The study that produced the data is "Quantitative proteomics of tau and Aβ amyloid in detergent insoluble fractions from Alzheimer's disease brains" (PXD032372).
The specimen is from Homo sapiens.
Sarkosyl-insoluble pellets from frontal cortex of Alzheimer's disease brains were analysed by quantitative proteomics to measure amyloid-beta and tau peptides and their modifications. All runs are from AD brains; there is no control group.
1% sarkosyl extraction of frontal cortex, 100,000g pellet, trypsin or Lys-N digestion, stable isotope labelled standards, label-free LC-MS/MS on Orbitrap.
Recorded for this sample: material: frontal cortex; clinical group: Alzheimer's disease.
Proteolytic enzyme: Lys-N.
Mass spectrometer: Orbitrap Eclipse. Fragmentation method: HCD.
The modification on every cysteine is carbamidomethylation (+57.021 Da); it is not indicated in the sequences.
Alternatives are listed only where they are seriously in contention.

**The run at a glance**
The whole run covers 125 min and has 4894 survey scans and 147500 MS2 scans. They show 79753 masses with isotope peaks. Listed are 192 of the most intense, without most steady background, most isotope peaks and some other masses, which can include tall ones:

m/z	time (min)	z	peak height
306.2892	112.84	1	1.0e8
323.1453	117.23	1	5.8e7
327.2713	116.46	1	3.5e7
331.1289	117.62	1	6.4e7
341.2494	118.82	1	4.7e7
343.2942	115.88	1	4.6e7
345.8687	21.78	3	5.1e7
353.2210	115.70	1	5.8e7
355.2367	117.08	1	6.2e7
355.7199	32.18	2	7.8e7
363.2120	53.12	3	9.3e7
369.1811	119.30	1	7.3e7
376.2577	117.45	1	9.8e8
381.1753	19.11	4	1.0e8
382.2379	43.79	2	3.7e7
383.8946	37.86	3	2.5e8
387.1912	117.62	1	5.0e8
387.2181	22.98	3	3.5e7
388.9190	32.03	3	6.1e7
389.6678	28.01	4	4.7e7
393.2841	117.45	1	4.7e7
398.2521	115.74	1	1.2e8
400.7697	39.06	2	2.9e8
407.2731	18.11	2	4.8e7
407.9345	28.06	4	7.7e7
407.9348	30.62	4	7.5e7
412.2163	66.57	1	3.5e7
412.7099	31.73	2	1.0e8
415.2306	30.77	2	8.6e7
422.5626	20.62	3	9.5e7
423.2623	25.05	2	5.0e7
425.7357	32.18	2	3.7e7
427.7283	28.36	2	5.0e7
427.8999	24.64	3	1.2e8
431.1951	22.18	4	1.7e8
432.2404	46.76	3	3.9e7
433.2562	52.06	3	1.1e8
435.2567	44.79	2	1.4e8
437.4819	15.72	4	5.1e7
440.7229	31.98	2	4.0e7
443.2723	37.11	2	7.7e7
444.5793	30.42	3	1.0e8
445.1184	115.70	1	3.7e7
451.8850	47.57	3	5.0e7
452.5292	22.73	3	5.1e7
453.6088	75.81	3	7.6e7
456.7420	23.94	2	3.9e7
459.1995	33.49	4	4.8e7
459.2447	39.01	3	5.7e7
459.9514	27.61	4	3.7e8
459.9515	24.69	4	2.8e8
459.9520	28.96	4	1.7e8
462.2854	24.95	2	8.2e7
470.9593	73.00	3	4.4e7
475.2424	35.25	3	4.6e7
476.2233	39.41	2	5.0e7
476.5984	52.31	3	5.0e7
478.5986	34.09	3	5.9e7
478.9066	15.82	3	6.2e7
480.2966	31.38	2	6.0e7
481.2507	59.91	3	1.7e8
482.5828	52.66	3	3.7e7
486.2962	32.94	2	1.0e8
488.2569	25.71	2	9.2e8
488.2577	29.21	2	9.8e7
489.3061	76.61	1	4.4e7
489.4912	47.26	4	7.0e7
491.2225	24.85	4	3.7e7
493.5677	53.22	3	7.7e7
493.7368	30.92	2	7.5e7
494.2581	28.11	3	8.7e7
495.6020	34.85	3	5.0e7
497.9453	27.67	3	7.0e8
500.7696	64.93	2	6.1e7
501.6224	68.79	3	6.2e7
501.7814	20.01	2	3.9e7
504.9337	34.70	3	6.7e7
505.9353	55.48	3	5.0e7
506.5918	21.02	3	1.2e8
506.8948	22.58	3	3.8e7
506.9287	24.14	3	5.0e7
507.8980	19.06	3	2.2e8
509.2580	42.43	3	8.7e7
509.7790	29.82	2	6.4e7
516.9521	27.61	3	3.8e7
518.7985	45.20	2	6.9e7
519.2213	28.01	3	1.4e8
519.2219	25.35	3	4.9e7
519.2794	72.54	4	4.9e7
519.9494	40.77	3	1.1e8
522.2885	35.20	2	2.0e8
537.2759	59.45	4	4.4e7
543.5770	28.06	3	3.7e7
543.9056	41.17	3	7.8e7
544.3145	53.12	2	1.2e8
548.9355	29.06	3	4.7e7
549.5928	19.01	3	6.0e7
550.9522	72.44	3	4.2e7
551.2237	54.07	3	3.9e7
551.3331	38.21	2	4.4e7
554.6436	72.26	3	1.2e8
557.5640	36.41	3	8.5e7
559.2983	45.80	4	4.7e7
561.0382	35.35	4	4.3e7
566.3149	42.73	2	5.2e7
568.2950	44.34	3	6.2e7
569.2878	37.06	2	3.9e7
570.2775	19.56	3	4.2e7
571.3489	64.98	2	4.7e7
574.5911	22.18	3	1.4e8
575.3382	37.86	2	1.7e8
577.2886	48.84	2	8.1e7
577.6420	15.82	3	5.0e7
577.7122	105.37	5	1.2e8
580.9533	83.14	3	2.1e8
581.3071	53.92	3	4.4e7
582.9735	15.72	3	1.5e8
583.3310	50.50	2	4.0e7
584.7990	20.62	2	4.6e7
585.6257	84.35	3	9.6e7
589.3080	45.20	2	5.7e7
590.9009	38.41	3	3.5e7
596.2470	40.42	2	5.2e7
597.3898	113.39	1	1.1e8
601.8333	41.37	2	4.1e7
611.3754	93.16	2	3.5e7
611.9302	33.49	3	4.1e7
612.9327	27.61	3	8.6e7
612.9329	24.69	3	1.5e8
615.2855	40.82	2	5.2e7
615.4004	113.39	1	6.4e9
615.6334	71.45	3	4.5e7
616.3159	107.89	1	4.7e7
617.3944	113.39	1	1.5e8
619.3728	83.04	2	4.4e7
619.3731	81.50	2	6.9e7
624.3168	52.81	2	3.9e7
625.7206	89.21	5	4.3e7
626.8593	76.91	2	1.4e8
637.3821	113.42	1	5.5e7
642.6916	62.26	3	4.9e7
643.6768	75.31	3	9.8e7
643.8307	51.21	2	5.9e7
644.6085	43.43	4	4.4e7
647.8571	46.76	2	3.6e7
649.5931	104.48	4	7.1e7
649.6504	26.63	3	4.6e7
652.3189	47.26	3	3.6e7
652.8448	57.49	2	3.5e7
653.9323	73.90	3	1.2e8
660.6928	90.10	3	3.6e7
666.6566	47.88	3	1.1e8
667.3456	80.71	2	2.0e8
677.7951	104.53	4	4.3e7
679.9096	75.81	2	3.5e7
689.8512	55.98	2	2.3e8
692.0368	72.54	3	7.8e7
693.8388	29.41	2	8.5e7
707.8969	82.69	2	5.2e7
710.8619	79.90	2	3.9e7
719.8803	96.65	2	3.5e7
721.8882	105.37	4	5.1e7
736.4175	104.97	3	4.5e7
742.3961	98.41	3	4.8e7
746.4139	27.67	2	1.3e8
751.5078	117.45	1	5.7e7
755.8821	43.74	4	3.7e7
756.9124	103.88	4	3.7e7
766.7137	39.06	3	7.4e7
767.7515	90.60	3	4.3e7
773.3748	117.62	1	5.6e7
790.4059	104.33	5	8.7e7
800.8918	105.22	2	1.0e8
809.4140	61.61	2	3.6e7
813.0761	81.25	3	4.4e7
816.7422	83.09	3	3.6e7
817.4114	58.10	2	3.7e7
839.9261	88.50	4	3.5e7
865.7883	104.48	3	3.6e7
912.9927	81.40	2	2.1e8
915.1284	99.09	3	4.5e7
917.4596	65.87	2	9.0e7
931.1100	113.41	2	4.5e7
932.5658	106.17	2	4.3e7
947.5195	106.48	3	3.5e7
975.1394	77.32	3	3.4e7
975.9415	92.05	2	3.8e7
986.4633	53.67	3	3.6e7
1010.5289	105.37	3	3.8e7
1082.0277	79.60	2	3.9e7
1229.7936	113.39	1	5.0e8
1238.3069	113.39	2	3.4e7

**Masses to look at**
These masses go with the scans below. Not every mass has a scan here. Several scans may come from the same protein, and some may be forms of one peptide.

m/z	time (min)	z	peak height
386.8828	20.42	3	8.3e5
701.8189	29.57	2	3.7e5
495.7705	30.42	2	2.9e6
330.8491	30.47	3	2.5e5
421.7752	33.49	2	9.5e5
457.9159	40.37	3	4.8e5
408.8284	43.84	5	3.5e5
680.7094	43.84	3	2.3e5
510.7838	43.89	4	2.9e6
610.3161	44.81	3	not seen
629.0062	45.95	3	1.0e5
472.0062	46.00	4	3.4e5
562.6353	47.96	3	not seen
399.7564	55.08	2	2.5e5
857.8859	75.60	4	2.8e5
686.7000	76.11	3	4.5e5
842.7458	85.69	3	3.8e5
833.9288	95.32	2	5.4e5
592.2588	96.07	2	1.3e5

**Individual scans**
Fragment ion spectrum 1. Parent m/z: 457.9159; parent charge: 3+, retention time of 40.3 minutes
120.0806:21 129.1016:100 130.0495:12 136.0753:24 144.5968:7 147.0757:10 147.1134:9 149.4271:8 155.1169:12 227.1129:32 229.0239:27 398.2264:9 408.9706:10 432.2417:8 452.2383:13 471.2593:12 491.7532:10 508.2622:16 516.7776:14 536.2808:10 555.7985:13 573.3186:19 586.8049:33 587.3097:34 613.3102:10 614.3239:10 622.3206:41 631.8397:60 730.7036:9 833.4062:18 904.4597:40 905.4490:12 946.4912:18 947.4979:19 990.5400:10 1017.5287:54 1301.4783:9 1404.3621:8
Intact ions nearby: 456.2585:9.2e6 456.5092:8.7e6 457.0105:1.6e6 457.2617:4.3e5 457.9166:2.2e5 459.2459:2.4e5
First choice: KATFERGLELHA, probability 0.99
Protein: Electron transfer flavoprotein-ubiquinone oxidoreductase, mitochondrial (ETFDH, Q16134)
Peak labels: 120.08 imm(F), 227.11 y2, 398.23 y7^2+, 452.24 precursor-17^3+, 508.26 b9-17^2+, 516.78 b9^2+, 536.28 y9^2+, 573.32 b10^2+, 586.80 y10^2+, 587.31 y10^2+ 13C, 622.32 y11^2+

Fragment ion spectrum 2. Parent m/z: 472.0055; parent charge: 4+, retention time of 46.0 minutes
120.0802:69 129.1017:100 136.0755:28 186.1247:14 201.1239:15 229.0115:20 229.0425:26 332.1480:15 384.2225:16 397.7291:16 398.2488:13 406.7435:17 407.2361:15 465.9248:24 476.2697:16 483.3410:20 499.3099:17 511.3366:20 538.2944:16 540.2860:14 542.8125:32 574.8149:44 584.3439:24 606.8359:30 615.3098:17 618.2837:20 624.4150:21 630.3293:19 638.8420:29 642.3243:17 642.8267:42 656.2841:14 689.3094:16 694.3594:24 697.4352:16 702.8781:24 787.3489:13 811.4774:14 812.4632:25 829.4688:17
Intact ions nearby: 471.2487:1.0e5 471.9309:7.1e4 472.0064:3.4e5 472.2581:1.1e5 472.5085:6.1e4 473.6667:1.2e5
First choice: KTPGPGAQSALRALARSGM[Oxidation], probability 0.90
Protein: Small ribosomal subunit protein uS11 (RPS14, P62263)
Peak labels: 384.22 b4, 538.29 b6, 542.81 y11-64^2+, 574.81 y11^2+, 630.33 y12-17^2+, 638.84 y12^2+, 694.36 y14-17^2+, 702.88 y14^2+

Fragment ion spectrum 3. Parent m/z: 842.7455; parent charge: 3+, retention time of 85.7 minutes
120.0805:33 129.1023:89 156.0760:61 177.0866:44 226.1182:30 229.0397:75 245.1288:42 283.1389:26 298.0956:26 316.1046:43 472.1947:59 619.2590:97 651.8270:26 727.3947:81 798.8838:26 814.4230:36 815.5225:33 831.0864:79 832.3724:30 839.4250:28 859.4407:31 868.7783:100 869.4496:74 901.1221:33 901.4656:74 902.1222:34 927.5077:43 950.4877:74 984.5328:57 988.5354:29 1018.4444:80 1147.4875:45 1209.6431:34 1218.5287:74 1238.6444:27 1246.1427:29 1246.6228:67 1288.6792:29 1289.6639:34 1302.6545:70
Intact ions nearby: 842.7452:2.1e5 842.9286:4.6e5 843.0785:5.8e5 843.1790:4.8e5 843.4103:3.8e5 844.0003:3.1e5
First choice: KEEQVISLGPQVAEGENVFGVCH, probability 0.99
Protein: Small ribosomal subunit protein uS11 (RPS14, P62263)
Peak labels: 120.08 imm(F), 156.08 y1, 283.14 GPQ internal, 298.10 y2-18, 316.10 y2, 472.19 y4, 619.26 y5, 727.39 b6, 814.42 b7, 832.37 y7, 839.43 b16-17^2+, 927.51 b8, 984.53 b9, 1018.44 y9, 1147.49 y10, 1209.64 b11, 1218.53 y11

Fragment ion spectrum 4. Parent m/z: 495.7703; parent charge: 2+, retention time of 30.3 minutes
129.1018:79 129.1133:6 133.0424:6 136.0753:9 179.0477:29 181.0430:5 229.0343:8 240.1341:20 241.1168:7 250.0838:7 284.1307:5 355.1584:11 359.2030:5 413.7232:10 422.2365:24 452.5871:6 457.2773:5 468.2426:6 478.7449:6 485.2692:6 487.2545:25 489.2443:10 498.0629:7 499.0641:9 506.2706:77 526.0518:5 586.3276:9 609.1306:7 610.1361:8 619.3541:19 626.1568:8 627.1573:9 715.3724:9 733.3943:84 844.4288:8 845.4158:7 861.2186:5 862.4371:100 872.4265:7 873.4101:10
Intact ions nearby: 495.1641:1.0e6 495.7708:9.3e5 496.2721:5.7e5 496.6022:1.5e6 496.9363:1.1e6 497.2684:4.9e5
First choice: KENLPSRF, probability 0.95
Protein: Phosphatidylinositol 5-phosphate 4-kinase type-2 beta (PIP4K2B, P78356)
Peak labels: 129.11 imm(R), 240.13 b2-18, 241.12 b2-17, 355.16 b3-17, 457.28 a4, 468.24 b4-17, 485.27 b4, 487.25 precursor-17^2+, 489.24 y4-17, 506.27 y4, 619.35 y5, 733.39 y6, 844.43 y7-18, 845.42 y7-17, 862.44 y7

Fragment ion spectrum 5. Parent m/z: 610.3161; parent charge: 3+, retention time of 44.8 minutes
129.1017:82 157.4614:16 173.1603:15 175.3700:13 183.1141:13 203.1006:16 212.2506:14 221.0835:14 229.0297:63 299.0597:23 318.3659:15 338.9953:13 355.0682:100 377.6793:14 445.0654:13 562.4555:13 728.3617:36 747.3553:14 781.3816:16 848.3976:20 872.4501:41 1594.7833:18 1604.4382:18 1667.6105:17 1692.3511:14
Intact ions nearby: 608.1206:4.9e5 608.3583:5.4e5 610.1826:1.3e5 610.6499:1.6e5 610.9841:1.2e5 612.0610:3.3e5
First choice: unidentified

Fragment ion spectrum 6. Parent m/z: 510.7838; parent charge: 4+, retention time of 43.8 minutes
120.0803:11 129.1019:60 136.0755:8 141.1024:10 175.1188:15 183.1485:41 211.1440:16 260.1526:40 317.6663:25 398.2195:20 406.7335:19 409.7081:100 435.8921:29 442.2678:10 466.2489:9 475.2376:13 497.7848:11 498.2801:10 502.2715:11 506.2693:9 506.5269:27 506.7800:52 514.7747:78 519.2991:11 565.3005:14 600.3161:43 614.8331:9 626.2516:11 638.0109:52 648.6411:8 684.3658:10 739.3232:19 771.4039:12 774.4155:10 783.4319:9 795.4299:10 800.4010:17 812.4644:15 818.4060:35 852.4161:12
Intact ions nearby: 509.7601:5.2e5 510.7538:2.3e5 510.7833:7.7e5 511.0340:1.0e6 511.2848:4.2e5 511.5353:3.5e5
First choice: KIGRIEDVTPIPSDSTRR, probability 0.99
Protein: Small ribosomal subunit protein uS11 (RPS14, P62263)
Peak labels: 141.10 b3-18^2+, 175.12 y1, 183.15 PI-28 internal, 211.14 PI internal, 260.15 y4^2+, 317.67 y5^2+, 398.22 b7-17^2+, 406.73 b7^2+, 409.71 y7^2+, 466.25 y8^2+, 497.78 b9-18^2+, 498.28 b9-17^2+, 502.27 y4-17, 506.53 precursor-17^4+, 506.78 precursor-17^4+ 13C, 514.77 y9^2+, 519.30 y4, 565.30 y10^2+, 600.32 y16^3+, 614.83 y11^2+, 638.01 y17^3+, 795.43 b7-17, 800.40 y7-18, 812.46 b7, 818.41 y7

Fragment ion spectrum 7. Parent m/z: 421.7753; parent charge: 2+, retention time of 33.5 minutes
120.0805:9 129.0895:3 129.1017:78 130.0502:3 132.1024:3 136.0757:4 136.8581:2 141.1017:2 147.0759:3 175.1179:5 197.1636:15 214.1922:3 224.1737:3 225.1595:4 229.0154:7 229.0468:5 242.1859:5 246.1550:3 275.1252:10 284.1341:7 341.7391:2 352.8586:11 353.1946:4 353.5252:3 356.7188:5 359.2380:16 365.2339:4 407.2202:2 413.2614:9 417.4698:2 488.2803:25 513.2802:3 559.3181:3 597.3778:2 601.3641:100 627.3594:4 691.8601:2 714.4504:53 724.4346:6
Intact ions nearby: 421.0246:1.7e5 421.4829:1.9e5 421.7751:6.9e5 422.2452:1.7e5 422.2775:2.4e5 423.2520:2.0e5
First choice: KILELAR, probability 0.35; KLLELAR, probability 0.35; KIIEARL, probability 0.20
Protein: Nucleolar MIF4G domain-containing protein 1 (NOM1, Q5C9Z4) (or a close relative), if the peptide is right
Peak labels, taking the likeliest candidate: 175.12 y1, 214.19 a2, 224.17 b2-18, 225.16 b2-17, 242.19 b2, 246.16 y2, 359.24 y3, 413.26 precursor-17^2+, 488.28 y4, 601.36 y5, 714.45 y6

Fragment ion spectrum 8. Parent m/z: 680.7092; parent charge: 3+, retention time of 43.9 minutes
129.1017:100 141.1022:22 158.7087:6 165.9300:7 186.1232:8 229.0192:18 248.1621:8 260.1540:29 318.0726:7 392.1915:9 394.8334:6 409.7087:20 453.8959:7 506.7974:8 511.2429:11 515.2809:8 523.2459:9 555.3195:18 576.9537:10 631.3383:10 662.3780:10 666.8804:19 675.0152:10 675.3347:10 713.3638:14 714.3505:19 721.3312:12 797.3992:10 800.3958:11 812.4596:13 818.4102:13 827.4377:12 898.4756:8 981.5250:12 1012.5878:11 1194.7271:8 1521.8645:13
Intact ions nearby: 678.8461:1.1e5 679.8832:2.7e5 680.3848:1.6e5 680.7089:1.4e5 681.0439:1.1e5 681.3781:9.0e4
The same neutral mass as scan 6, in a different charge state and at about the same time. Recurring here: scan 6's b7, y4^2+, y7 and y7^2+.
First choice: KIGRIEDVTPIPSDSTRR, probability 0.90
Protein: Small ribosomal subunit protein uS11 (RPS14, P62263)
Peak labels: 141.10 b3-18^2+, 260.15 y4^2+, 409.71 y7^2+, 506.80 b9^2+, 555.32 b10^2+, 800.40 y7-18, 812.46 b7, 818.41 y7, 1012.59 b9

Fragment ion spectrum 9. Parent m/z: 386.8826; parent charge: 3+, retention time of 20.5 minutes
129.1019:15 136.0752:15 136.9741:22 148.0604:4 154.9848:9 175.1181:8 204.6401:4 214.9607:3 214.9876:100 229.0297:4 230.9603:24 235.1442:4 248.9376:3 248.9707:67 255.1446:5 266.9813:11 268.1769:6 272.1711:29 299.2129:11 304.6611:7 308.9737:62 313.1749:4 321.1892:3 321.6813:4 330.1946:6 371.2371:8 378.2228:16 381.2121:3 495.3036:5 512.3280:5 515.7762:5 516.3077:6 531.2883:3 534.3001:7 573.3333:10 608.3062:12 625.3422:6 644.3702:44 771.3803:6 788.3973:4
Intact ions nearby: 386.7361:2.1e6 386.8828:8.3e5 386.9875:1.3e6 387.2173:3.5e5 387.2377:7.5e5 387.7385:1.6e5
First choice: KRPAGDYVPR, probability 0.99
Protein: Transcription elongation factor A protein-like 6 (TCEAL6, Q6IPX3)
Peak labels: 136.08 imm(Y), 175.12 y1, 255.14 y2-17, 268.18 b2-17, 272.17 y2, 304.66 b6-17^2+, 313.17 b6^2+, 371.24 y3, 381.21 precursor-17^3+, 515.78 y9^2+, 534.30 y4, 608.31 b6-17, 625.34 b6, 771.38 b7-17, 788.40 b7

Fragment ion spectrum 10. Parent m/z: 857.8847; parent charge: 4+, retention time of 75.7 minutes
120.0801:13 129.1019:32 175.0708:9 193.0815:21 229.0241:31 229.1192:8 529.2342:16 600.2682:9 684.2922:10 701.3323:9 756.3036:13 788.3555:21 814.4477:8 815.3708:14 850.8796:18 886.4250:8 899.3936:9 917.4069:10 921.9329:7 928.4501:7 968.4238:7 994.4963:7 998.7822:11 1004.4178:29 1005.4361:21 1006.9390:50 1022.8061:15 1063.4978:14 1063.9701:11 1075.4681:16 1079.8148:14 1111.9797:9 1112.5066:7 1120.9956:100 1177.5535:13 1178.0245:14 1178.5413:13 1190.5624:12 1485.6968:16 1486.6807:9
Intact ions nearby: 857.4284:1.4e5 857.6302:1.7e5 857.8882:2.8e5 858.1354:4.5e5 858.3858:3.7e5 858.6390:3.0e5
First choice: KLAEEEDLFDSAHPEEGDLDLASESTAHAQSS, probability 0.90
Protein: Scaffold attachment factor B1 (SAFB, Q15424) (or a close relative)
Peak labels: 120.08 imm(F), 175.07 y2-18, 193.08 y2, 229.12 DL internal, 529.23 y5, 600.27 y6, 684.29 y7-17, 701.33 y7, 788.36 y8, 815.37 b7, 850.88 y17-17^2+, 899.39 y9-18, 917.41 y9, 928.45 b8, 1004.42 y10, 1006.94 b18^2+, 1063.50 b19^2+, 1075.47 y11, 1111.98 b20-18^2+, 1121.00 b20^2+, 1177.55 b21^2+, 1190.56 b10, 1485.70 b13

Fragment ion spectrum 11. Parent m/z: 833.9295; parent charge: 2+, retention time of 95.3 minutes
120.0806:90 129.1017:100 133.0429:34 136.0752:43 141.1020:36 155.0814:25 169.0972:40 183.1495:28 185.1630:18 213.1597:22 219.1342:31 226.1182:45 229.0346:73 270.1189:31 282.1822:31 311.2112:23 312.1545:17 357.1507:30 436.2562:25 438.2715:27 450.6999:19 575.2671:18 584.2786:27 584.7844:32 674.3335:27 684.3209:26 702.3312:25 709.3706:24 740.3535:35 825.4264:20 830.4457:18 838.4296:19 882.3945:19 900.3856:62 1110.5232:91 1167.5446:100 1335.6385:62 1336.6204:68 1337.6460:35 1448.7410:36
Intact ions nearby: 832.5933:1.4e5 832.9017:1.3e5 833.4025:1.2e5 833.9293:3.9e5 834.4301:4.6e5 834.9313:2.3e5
First choice: KTFDTFCPLGPALVT, probability 0.90
Protein: Oxaloacetate tautomerase FAHD2B, mitochondrial (FAHD2B, Q6P2I3) (or a close relative)
Peak labels: 120.08 imm(F), 133.04 imm(C(cam)), 219.13 y2, 226.12 GPA internal, 282.18 PAL internal, 436.26 PLGPA internal, 450.70 b7^2+, 575.27 b10-18^2+, 584.28 b10^2+, 584.78 b10^2+ 13C, 740.35 b6, 825.43 precursor-17^2+, 882.39 b7-18, 900.39 b7, 1110.52 b9, 1167.54 b10, 1335.64 b12, 1448.74 b13

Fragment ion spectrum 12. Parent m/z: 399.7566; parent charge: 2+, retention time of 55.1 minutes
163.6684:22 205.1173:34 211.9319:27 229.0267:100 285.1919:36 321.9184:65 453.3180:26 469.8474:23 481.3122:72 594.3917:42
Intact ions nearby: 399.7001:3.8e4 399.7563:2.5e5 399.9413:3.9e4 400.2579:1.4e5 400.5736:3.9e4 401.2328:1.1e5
First choice: KGVPVISV, probability 0.90
Protein: Scaffold attachment factor B1 (SAFB, Q15424)
Peak labels: 205.12 y2, 285.19 b3, 453.32 a5, 481.31 b5, 594.39 b6

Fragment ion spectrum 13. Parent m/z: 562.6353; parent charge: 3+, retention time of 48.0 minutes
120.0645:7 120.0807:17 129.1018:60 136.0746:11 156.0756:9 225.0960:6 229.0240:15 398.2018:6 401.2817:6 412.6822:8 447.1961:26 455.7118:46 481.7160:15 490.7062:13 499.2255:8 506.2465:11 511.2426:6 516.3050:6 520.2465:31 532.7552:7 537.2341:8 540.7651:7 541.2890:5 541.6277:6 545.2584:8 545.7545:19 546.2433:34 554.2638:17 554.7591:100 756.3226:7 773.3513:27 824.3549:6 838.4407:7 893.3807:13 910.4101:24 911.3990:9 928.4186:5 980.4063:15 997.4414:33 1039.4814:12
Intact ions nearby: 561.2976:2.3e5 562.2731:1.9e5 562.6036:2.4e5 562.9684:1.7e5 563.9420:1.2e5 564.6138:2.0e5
First choice: KYSELVQNHADLLR, probability 0.55
Protein: Huntingtin-interacting protein 1 (HIP1, O00291), if the peptide is right
Peak labels: 136.07 imm(Y), 401.28 y3, 516.31 y4, 838.44 y7

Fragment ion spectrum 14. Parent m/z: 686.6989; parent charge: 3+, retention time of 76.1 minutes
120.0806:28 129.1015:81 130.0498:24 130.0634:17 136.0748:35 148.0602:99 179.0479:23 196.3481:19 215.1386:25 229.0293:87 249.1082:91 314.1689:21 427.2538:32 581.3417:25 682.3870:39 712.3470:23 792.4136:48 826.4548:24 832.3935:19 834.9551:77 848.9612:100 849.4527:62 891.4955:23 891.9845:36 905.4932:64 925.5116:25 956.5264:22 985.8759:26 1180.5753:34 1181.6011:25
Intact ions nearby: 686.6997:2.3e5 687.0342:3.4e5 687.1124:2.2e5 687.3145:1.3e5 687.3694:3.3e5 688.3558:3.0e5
First choice: KGAPLNTPVTEDRFGILTE, probability 0.90
Protein: Electron transfer flavoprotein-ubiquinone oxidoreductase, mitochondrial (ETFDH, Q16134)
Peak labels: 120.08 b3-18^2+, 130.05 y1-18, 148.06 y1, 215.14 LT internal, 249.11 y2, 581.34 b6, 682.39 b7, 792.41 b15^2+, 848.96 b16^2+, 905.49 b17^2+, 1180.58 y10

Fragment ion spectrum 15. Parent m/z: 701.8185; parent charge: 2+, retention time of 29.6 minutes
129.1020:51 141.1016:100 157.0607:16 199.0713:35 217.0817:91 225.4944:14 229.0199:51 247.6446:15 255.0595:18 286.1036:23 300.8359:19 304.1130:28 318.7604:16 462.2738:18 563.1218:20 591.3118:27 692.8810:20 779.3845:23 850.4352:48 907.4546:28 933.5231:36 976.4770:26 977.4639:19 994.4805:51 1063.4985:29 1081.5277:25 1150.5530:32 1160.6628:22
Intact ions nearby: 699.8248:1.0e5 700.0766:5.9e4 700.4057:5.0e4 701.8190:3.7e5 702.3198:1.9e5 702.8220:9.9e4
First choice: KSFVESTAGSSSES, probability 0.99
Protein: Regulator of G-protein signaling 17 (RGS17, Q9UGC6)
Peak labels: 217.08 y2-18, 304.11 y3-18, 462.27 b4, 591.31 b5, 779.38 b7, 850.44 b8, 907.45 b9, 976.48 b10-18, 977.46 b10-17, 994.48 b10, 1063.50 b11-18, 1081.53 b11, 1150.55 b12-18

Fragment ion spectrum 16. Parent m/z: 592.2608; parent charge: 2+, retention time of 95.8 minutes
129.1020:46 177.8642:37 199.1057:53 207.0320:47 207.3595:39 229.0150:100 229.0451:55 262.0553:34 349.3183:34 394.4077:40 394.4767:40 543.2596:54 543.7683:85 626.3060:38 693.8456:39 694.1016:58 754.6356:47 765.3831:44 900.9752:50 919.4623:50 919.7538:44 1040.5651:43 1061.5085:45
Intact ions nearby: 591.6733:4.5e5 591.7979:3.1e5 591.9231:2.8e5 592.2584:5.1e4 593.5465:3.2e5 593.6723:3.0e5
First choice: not identified

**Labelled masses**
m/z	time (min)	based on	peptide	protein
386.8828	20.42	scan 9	KRPAGDYVPR	TCEAL6
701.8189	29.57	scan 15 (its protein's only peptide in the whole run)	KSFVESTAGSSSES	RGS17 (rests on one peptide)
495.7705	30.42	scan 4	KENLPSRF	PIP4K2B
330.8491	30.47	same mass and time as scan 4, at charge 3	KENLPSRF	PIP4K2B
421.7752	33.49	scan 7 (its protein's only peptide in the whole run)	KILELAR (only a guess)	NOM1 (or a close relative), if the peptide is right (rests on one peptide)
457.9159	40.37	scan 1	KATFERGLELHA	ETFDH
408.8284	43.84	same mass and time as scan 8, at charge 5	KIGRIEDVTPIPSDSTRR	RPS14
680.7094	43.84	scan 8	KIGRIEDVTPIPSDSTRR	RPS14
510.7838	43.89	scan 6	KIGRIEDVTPIPSDSTRR	RPS14
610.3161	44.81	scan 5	unlabelled	-
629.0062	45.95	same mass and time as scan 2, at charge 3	KTPGPGAQSALRALARSGM[Oxidation]	RPS14
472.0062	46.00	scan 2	KTPGPGAQSALRALARSGM[Oxidation]	RPS14
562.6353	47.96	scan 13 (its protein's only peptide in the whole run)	KYSELVQNHADLLR (uncertain)	HIP1, if the peptide is right (rests on one peptide)
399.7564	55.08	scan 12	KGVPVISV	SAFB
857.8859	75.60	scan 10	KLAEEEDLFDSAHPEEGDLDLASESTAHAQSS	SAFB (or a close relative)
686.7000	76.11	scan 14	KGAPLNTPVTEDRFGILTE	ETFDH
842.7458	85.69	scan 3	KEEQVISLGPQVAEGENVFGVCH	RPS14
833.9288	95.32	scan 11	KTFDTFCPLGPALVT	FAHD2B (or a close relative)
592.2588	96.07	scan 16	unlabelled	-

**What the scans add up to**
- Scans 1 and 14: 2 peptides of Electron transfer flavoprotein-ubiquinone oxidoreductase, mitochondrial (ETFDH, Q16134). These scans cover residues 134-152 and 228-239 of its 617 residues.
- Scans 2, 3, 6 and 8: 3 peptides of Small ribosomal subunit protein uS11 (RPS14, P62263). These scans cover residues 10-32 and 106-142 of its 151 residues.
- Scans 10 and 12: 2 peptides of Scaffold attachment factor B1 (SAFB, Q15424). These scans cover residues 253-284 and 570-577 of its 915 residues. 1 of the peptides could also come from a close relative.